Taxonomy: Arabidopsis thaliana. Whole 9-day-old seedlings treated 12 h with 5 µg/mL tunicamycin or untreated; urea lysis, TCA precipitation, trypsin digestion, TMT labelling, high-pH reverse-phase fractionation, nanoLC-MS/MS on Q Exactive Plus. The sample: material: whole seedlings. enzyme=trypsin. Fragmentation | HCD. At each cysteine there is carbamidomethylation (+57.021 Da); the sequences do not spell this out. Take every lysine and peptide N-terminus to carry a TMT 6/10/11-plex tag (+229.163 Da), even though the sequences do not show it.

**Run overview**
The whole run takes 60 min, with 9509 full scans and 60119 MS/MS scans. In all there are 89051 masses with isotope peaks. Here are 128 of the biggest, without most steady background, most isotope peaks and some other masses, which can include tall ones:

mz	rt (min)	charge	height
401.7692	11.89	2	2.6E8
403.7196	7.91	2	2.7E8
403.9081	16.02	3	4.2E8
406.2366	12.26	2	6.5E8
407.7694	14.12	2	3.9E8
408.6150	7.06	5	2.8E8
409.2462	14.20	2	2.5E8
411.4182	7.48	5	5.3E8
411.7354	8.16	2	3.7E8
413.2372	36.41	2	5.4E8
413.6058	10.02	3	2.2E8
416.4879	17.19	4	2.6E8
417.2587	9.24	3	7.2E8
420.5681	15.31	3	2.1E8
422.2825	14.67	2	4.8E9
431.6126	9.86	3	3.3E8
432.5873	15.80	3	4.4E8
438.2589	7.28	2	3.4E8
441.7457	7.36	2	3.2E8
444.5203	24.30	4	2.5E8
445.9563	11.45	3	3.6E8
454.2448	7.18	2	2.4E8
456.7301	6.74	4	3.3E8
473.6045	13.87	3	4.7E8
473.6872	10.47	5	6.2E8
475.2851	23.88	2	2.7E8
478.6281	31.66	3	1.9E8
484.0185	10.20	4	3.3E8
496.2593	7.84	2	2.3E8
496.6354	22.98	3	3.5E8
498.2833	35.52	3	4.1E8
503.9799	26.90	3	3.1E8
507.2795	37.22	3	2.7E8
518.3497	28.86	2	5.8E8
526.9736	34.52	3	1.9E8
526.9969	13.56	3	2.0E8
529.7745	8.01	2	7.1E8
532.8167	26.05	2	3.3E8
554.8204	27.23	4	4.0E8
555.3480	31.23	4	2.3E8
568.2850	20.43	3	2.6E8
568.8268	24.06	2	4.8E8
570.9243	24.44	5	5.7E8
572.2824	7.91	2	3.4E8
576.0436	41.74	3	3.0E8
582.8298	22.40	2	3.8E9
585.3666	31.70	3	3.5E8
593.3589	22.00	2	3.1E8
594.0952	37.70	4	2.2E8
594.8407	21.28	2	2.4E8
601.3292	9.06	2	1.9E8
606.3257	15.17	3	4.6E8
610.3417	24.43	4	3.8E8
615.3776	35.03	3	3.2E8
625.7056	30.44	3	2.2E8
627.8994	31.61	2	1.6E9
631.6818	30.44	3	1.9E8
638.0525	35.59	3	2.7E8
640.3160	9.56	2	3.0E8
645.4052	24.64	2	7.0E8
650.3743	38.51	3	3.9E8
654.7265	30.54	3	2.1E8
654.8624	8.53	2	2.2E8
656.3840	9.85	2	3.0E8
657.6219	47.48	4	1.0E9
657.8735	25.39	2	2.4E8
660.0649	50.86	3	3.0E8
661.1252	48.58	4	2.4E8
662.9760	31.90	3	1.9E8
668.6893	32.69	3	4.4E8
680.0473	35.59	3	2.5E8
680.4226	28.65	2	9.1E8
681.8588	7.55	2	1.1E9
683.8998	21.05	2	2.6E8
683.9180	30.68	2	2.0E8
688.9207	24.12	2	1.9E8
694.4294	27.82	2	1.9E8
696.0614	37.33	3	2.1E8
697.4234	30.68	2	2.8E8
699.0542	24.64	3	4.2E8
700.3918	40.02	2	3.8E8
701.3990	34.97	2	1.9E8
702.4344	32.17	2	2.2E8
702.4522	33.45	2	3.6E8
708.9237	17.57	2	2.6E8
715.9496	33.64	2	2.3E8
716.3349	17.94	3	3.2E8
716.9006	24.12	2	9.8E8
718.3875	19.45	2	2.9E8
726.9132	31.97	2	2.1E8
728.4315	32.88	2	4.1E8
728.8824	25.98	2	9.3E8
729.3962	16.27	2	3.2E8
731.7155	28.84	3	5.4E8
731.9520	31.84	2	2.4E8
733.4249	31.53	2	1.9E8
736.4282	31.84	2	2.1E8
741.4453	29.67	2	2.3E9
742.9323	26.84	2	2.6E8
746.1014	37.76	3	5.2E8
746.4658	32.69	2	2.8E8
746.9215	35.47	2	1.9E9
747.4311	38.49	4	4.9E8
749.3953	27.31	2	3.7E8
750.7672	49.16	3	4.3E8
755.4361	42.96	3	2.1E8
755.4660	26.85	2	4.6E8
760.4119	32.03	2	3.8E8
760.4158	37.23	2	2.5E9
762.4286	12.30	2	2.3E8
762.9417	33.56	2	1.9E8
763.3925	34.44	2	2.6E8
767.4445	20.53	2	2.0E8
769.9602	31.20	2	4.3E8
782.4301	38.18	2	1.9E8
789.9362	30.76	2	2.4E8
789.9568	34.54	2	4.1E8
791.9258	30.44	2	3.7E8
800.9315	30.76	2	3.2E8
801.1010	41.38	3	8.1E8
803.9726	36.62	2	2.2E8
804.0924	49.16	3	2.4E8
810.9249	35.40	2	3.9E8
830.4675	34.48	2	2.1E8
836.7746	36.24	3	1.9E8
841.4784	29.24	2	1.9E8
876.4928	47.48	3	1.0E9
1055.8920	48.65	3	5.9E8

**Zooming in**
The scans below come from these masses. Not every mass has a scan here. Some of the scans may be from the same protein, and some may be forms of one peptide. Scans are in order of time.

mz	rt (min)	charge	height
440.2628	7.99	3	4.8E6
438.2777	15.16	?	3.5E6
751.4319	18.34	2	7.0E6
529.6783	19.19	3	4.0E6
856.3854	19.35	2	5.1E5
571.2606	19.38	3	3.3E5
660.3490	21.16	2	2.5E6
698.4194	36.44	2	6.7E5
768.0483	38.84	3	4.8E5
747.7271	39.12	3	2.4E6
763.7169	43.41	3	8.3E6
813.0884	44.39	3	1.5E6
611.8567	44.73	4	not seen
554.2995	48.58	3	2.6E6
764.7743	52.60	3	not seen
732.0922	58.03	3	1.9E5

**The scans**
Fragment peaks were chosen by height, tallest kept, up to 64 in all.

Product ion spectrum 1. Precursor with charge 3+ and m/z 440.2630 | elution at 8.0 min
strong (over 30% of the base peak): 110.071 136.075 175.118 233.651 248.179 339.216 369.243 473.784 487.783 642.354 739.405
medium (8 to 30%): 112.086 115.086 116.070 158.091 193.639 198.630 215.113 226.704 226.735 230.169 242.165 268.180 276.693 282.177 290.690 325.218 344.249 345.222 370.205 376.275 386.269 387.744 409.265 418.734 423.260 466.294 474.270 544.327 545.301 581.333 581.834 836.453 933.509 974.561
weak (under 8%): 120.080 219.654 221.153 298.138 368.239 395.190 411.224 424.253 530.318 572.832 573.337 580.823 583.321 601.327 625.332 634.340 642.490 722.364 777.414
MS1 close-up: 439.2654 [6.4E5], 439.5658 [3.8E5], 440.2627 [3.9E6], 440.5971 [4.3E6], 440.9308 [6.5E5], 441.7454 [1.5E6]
Peptide: RPPPPAEIGR, probability 99%
Source protein: ABC transporter G family member 12 (ABCG12, Q9C8K2)
Annotation:
175.12,y1+ +R
345.22,y3+ +IG
474.27,y4+ +E
545.30,y5+ +A
642.35,y6+ +P
739.41,y7+ +P
370.21,y7++
836.45,y8+ +P
418.73,y8++
933.51,y9+ +P
386.27,b1+ +R
193.64,b1++
242.17,b2++ +P
290.69,b3++ +P
339.22,b4++ +P
387.74,b5++ +P
423.26,b6++ +A
974.56,b7+ +E
487.78,b7++
544.33,b8++ +I
572.83,b9++ +G
158.09,y1-NH3+
215.11,y2-NH3+
625.33,y6-NH3+
466.29,b2-NH3+
233.65,b2-NH3++
282.18,b3-NH3++
298.14,internal-PAE
395.19,internal-PPAE
411.22,internal-PAEI
112.09,Imm-R-NH3
230.17,tag ion
573.34,b9++ isotope

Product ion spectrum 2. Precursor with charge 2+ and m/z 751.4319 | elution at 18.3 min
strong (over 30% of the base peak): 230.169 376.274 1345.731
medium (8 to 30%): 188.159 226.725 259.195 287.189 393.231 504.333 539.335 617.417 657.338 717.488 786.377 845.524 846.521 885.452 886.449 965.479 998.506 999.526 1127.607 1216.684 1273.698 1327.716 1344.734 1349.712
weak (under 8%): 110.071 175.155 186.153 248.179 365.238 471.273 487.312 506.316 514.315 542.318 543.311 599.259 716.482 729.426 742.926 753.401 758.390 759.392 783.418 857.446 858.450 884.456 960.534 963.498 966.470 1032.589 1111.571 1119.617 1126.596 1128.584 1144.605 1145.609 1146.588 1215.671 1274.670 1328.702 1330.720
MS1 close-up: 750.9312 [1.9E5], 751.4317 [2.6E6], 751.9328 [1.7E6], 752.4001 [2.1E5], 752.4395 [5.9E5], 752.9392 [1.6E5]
Peptide: GPSADEVLQK, probability 99%
Source protein: Alanine--glyoxylate aminotransferase 2 homolog 1, mitochondrial (AGT2, Q940M2)
Annotation:
376.27,y1+ +K
504.33,y2+ +Q
617.42,y3+ +L
716.48,y4+ +V
845.52,y5+ +E
1215.67,y9+
287.19,b1+ +G
471.27,b3+ +PS
542.32,b4+ +A
657.34,b5+ +D
786.38,b6+ +E
885.45,b7+ +V
1126.60,b9+ +LQ
487.31,y2-NH3+
259.20,a1+
514.32,a4+
758.39,a6+
857.45,a7+
742.93,precursor-NH3++
599.26,internal-PSADEV
230.17,tag ion

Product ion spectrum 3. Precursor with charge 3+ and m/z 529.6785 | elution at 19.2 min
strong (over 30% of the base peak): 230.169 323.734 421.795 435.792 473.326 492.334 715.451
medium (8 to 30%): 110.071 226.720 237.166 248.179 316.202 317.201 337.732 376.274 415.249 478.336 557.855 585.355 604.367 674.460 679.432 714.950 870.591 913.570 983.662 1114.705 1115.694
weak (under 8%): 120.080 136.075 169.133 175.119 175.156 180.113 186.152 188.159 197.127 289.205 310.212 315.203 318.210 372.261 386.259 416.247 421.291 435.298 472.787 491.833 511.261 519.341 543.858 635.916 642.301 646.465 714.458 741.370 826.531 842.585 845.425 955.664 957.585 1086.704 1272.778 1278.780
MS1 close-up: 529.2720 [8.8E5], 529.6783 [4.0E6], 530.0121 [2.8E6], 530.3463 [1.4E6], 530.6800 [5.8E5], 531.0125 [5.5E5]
Peptide: SKPVLMPK, probability 99%
Source protein: Laccase-7 (LAC7, Q9SR40)
Annotation:
376.27,y1+ +K
473.33,y2+ +P
237.17,y2++
604.37,y3+ +M
913.57,y6+ +PVL
635.92,y7++ +K
317.20,b1+ +S
674.46,b2+ +K
337.73,b2++
386.26,b3++ +P
435.79,b4++ +V
983.66,b5+ +L
492.33,b5++
1114.71,b6+ +M
557.86,b6++
289.21,a1+
646.47,a2+
955.66,a5+
1086.70,a6+
169.13,internal-PV-CO
197.13,internal-PV
310.21,internal-PVL
230.17,tag ion
318.21,b1+ isotope
1115.69,b6+ isotope

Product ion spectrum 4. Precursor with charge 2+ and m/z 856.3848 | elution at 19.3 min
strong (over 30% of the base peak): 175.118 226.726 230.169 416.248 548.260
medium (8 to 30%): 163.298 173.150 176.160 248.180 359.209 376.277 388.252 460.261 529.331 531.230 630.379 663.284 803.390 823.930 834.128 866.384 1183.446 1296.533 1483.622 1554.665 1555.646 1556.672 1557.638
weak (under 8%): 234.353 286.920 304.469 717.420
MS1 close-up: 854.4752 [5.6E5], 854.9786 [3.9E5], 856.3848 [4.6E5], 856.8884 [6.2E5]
Peptide: WLTSCGDDNCVR, probability 99%
Source protein: Elongator complex protein 2 (ELP2, F4I1S7)
Annotation:
175.12,y1+ +R
548.26,y4+ +NCV
663.28,y5+ +D
1183.45,y10+
1296.53,y11+ +L
416.25,b1+ +W
529.33,b2+ +L
630.38,b3+ +T
531.23,y4-NH3+
388.25,a1+
230.17,tag ion

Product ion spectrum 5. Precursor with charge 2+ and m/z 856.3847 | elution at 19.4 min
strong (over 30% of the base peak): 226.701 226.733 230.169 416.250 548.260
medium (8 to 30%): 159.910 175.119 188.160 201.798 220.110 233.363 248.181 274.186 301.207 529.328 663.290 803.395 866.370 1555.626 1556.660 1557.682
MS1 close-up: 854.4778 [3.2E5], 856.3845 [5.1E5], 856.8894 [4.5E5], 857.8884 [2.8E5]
Same precursor as scan 4 and at about the same time. Recurring here: that scan's b1+, b2+, y1+, y4+ and y5+.
Peptide: WLTSCGDDNCVR, probability 99%
Source protein: Elongator complex protein 2 (ELP2, F4I1S7)
Annotation:
175.12,y1+ +R
274.19,y2+ +V
548.26,y4+ +NC
663.29,y5+ +D
416.25,b1+ +W
529.33,b2+ +L
230.17,tag ion

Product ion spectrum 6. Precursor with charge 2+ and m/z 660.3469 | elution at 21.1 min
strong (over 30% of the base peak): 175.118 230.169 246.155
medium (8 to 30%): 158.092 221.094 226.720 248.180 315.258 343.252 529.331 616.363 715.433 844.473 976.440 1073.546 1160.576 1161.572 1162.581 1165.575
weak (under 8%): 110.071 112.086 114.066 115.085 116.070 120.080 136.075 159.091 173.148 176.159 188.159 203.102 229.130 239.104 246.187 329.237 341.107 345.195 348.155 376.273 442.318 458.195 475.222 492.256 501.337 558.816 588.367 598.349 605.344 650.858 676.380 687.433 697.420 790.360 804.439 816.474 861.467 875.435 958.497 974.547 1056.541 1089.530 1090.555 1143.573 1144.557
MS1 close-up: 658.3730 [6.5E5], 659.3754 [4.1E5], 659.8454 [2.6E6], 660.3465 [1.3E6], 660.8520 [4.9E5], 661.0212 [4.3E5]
Peptide: IWSVENDAR at M+1, probability 99%
Source protein: Elongator complex protein 2 (ELP2, F4I1S7)
Annotation:
175.12,y1+ +R
246.16,y2+ +A
475.22,y4+ +ND
790.36,y7+ +SVE
976.44,y8+ +W
343.25,b1+ +I
529.33,b2+ +W
616.36,b3+ +S
715.43,b4+ +V
844.47,b5+ +E
1073.55,b7+ +ND
158.09,y1-NH3+
229.13,y2-NH3+
458.20,y4-NH3+
598.35,b3-H2O+
697.42,b4-H2O+
315.26,a1+
501.34,a2+
588.37,a3+
687.43,a4+
816.47,a5+
112.09,Imm-R-NH3
159.09,Imm-W
230.17,tag ion

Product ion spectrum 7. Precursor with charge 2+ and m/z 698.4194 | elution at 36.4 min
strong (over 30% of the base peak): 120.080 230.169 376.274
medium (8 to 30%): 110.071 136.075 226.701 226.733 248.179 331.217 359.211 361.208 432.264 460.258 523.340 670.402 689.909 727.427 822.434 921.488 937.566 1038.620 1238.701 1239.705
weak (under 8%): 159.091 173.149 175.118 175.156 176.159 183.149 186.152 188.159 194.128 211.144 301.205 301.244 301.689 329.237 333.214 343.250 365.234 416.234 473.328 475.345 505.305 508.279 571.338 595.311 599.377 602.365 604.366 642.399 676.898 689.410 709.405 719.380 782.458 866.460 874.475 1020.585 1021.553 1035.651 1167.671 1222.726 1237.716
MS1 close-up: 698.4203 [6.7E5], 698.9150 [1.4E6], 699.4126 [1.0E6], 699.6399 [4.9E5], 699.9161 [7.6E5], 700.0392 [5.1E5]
Peptide: MFSLNVVK, probability 99%
Source protein: Laccase-7 (LAC7, Q9SR40)
Annotation:
376.27,y1+ +K
475.35,y2+ +V
1035.65,y7+
361.21,b1+ +M
508.28,b2+ +F
595.31,b3+ +S
822.43,b5+ +LN
921.49,b6+ +V
1020.59,b7+ +V
333.21,a1+
689.41,precursor-H2O++
689.91,precursor-NH3++
120.08,Imm-F
230.17,tag ion
Apparently also in the isolation window: ETPLGFFK, charge 2, m/z 698.91; its peaks: b2+ 460.26, y2+ 523.34, b4+ 670.40, b5+ 727.43, b6+ 874.48, y6+ 937.57, b7+ 1021.55, y7+ 1038.62

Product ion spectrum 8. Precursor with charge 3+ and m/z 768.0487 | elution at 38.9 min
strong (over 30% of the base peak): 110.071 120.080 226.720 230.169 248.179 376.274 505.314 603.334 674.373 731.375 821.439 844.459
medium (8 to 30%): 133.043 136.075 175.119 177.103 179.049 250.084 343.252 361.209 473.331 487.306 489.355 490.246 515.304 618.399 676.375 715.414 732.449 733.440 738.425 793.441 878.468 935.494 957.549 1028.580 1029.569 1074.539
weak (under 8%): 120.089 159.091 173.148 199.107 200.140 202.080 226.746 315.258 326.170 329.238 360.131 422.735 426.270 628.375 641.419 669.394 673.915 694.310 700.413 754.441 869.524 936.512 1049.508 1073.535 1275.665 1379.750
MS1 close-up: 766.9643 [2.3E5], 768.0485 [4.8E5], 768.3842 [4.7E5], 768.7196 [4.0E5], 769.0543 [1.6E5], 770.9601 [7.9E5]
Peptide: MELAFGGNDDSGFNIEK, probability 99%
Source protein: CRAL-TRIO domain-containing protein (C24_LOCUS17361, A0A5S9XRC2)
Annotation:
376.27,y1+ +K
505.31,y2+ +E
618.40,y3+ +I
732.45,y4+ +N
361.21,b1+ +M
490.25,b2+ +E
603.33,b3+ +L
674.37,b4+ +A
821.44,b5+ +F
878.47,b6+ +G
935.49,b7+ +G
1049.51,b8+ +N
487.31,y2-H2O+
715.41,y4-NH3+
793.44,a5+
120.08,Imm-F
230.17,tag ion
733.44,y4+ isotope
936.51,b7+ isotope

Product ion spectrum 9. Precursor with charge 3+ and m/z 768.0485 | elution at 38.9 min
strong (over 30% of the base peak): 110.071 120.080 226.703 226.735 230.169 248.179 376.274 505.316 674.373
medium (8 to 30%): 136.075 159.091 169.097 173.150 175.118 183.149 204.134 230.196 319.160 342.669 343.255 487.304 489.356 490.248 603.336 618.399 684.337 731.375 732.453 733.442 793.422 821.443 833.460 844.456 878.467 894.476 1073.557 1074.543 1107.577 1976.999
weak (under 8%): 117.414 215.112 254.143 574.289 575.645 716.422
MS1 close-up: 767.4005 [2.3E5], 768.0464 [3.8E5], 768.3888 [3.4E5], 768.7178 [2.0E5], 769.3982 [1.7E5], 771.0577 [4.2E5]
The same precursor as scan 8 and at about the same time. The peaks in common include scan 8's b3+, b4+, b5+, b6+, y1+, y2+, y3+ and y4+.
Peptide: MELAFGGNDDSGFNIEK, probability 99%
Source protein: CRAL-TRIO domain-containing protein (C24_LOCUS17361, A0A5S9XRC2)
Annotation:
376.27,y1+ +K
505.32,y2+ +E
618.40,y3+ +I
732.45,y4+ +N
684.34,y10++
490.25,b2+ +ME
603.34,b3+ +L
674.37,b4+ +A
821.44,b5+ +F
878.47,b6+ +G
487.30,y2-H2O+
120.08,Imm-F
230.17,tag ion

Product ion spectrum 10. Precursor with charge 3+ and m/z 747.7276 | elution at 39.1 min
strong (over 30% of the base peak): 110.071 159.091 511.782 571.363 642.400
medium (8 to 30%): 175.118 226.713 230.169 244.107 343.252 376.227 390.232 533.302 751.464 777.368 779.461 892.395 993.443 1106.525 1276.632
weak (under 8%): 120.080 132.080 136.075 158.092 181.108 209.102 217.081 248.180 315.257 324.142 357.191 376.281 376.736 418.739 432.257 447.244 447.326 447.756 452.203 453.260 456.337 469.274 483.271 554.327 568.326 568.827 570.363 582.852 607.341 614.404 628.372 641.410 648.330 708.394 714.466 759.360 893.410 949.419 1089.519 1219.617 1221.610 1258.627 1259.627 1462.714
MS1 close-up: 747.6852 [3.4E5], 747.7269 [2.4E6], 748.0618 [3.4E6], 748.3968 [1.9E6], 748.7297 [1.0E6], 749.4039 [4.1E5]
Peptide: ILDAHWGLLTDEDTSGLR, probability 99%
Source protein: Acetolactate synthase small subunit 1, chloroplastic (AHASS1, Q93YZ7)
Annotation:
175.12,y1+ +R
432.26,y4+ +SGL
533.30,y5+ +T
648.33,y6+ +D
777.37,y7+ +E
892.40,y8+ +D
993.44,y9+ +T
1106.53,y10+ +L
1219.62,y11+ +L
1276.63,y12+ +G
1462.71,y13+ +W
893.41,y16++ +DAH
343.25,b1+ +I
456.34,b2+ +L
571.36,b3+ +D
642.40,b4+ +A
779.46,b5+ +H
390.23,b5++
483.27,b6++ +W
511.78,b7++ +G
568.33,b8++ +L
158.09,y1-NH3+
759.36,y7-H2O+
1258.63,y12-H2O+
315.26,a1+
614.40,a4+
751.46,a5+
181.11,internal-AH-CO
209.10,internal-AH
217.08,internal-TD
244.11,internal-WG
324.14,internal-HW
357.19,internal-WGL
452.20,internal-AHWG
110.07,Imm-H
159.09,Imm-W
230.17,tag ion
568.83,b8++ isotope
1259.63,y12-H2O+ isotope

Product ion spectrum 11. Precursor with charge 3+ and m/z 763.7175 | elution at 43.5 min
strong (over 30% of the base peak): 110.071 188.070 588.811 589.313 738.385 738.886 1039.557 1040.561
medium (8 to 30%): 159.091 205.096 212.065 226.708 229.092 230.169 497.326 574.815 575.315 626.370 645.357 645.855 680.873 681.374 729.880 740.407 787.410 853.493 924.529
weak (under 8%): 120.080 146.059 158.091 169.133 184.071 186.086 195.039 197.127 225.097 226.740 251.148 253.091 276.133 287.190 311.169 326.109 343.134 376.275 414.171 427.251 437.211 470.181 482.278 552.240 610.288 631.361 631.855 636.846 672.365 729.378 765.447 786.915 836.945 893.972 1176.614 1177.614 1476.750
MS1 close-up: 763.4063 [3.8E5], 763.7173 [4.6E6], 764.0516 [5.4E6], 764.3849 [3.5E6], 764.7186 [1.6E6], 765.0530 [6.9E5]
Peptide: no confident match

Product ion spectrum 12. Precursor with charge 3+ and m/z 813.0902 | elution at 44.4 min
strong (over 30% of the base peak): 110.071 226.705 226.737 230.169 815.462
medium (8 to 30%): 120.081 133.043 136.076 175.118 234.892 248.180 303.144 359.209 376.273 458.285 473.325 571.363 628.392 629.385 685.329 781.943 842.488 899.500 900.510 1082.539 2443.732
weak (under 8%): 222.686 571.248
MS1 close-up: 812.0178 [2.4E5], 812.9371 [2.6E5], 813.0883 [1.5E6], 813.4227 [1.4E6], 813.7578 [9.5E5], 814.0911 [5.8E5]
Peptide: no peptide assigned

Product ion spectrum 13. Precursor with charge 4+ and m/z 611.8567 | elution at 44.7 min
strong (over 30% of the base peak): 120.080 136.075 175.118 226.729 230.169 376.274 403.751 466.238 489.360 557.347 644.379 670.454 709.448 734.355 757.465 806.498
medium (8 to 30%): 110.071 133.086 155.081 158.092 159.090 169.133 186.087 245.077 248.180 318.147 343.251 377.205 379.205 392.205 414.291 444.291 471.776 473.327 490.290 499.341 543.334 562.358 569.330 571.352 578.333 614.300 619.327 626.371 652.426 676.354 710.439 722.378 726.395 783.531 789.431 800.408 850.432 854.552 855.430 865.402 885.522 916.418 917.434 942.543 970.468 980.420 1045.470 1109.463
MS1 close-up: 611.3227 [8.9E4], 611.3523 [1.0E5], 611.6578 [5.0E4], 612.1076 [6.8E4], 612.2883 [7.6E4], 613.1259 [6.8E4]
Peptide: IAETIQGVGGAVELAPGYLK, probability 99%
Source protein: Alanine--glyoxylate aminotransferase 2 homolog 1, mitochondrial (AGT2, Q940M2)
Annotation:
376.27,y1+ +K
489.36,y2+ +L
652.43,y3+ +Y
709.45,y4+ +G
806.50,y5+ +P
403.75,y5++
343.25,b1+ +I
414.29,b2+ +A
543.33,b3+ +E
644.38,b4+ +T
757.47,b5+ +I
885.52,b6+ +Q
942.54,b7+ +G
626.37,b4-H2O+
186.09,internal-GGA
318.15,internal-PGY
136.08,Imm-Y
230.17,tag ion
710.44,y4+ isotope

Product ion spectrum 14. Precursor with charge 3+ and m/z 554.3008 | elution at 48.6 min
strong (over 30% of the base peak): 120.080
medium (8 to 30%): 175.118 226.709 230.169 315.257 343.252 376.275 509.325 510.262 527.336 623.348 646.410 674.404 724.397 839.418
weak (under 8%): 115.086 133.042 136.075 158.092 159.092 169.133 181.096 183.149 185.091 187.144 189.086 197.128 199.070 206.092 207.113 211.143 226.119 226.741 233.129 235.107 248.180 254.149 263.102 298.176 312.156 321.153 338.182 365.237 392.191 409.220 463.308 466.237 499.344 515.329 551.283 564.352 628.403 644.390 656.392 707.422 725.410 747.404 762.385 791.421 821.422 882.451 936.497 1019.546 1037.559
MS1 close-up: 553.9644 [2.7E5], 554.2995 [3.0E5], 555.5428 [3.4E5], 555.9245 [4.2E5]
Peptide: LPSFFDTLTAYR at M+1, probability 99%
Source protein: Laccase-7 (LAC7, Q9SR40)
Annotation:
175.12,y1+ +R
338.18,y2+ +Y
409.22,y3+ +A
510.26,y4+ +T
623.35,y5+ +L
724.40,y6+ +T
839.42,y7+ +D
343.25,b1+ +L
527.34,b3+ +PS
674.40,b4+ +F
936.50,b6+ +FD
158.09,y1-NH3+
321.15,y2-NH3+
392.19,y3-NH3+
821.42,y7-H2O+
509.33,b3-H2O+
656.39,b4-H2O+
1019.55,b7-H2O+
315.26,a1+
499.34,a3+
646.41,a4+
185.09,internal-PS
207.11,internal-SF-CO
235.11,internal-SF
263.10,internal-FD
120.08,Imm-F
136.08,Imm-Y
230.17,tag ion
725.41,y6+ isotope

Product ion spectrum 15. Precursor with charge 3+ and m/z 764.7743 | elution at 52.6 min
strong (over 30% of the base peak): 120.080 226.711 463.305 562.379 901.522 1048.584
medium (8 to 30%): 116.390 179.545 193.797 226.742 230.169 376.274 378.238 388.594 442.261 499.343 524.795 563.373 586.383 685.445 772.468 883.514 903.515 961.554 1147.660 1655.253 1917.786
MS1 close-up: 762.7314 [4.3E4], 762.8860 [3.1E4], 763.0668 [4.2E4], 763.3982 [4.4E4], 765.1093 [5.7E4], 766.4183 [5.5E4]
Peptide: GVLSVSEFVLAGDNLVSK, probability 99%
Source protein: Autophagy-related protein 3 (ATG3, Q0WWQ1)
Annotation:
376.27,y1+ +K
463.31,y2+ +S
562.38,y3+ +V
961.55,y7+
499.34,b3+ +GVL
586.38,b4+ +S
685.45,b5+ +V
772.47,b6+ +S
901.52,b7+ +E
1048.58,b8+ +F
1147.66,b9+ +V
883.51,b7-H2O+
120.08,Imm-F
230.17,tag ion
563.37,y3+ isotope

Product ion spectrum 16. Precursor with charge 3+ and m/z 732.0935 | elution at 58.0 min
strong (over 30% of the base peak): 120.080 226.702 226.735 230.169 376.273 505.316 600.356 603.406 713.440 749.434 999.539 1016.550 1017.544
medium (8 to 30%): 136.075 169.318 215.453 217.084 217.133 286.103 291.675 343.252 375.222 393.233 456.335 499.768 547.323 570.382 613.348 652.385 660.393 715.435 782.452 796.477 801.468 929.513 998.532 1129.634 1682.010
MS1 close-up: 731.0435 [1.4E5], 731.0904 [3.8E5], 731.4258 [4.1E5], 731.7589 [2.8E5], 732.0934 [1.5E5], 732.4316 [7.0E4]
Peptide: LQEISESLLSLPFEK at M+3, probability 99%
Source protein: hypothetical protein (AT9943_LOCUS22532, A0A7G2FI43)
Annotation:
376.27,y1+ +K
505.32,y2+ +E
652.39,y3+ +F
749.43,y4+ +P
375.22,y4++
796.48,y12++
343.25,b1+ +L
600.36,b3+ +QE
713.44,b4+ +I
929.51,b6+ +SE
1016.55,b7+ +S
1129.63,b8+ +L
782.45,b5-H2O+
998.53,b7-H2O+
999.54,b7-NH3+
217.08,internal-SE
120.08,Imm-F
230.17,tag ion
1017.54,b7+ isotope

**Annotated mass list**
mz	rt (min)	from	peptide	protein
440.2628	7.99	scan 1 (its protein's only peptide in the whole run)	RPPPPAEIGR	ABCG12 (rests on one peptide)
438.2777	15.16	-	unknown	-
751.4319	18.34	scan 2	GPSADEVLQK	AGT2
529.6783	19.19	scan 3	SKPVLMPK	LAC7
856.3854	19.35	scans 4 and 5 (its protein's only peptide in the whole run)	WLTSCGDDNCVR	ELP2 (rests on one peptide)
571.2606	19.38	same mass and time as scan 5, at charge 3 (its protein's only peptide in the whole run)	WLTSCGDDNCVR	ELP2 (rests on one peptide)
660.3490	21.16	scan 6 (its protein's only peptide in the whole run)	IWSVENDAR at M+1	ELP2 (rests on one peptide)
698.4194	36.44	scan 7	MFSLNVVK	LAC7
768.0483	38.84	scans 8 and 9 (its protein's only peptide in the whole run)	MELAFGGNDDSGFNIEK	CRAL-TRIO domain-containing protein (A0A5S9XRC2) (rests on one peptide)
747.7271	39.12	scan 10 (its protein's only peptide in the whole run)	ILDAHWGLLTDEDTSGLR	AHASS1 (rests on one peptide)
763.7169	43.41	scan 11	unknown	-
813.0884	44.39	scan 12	unknown	-
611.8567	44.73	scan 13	IAETIQGVGGAVELAPGYLK	AGT2
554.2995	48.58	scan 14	LPSFFDTLTAYR at M+1	LAC7
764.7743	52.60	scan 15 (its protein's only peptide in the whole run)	GVLSVSEFVLAGDNLVSK	ATG3 (rests on one peptide)
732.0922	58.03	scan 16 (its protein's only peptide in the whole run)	LQEISESLLSLPFEK at M+3	hypothetical protein (A0A7G2FI43) (rests on one peptide)

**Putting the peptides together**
- Scans 2 and 13: 2 peptides of Alanine--glyoxylate aminotransferase 2 homolog 1, mitochondrial (AGT2, Q940M2). These scans cover residues 53-62 and 255-274 of its 476 residues.
- Scans 3, 7 and 14: 3 peptides of Laccase-7 (LAC7, Q9SR40). These scans cover residues 208-215 and 316-335 of its 567 residues.
- Scans 4, 5 and 6: 2 peptides of Elongator complex protein 2 (ELP2, F4I1S7). These scans cover residues 720-728 and 821-832 of its 838 residues.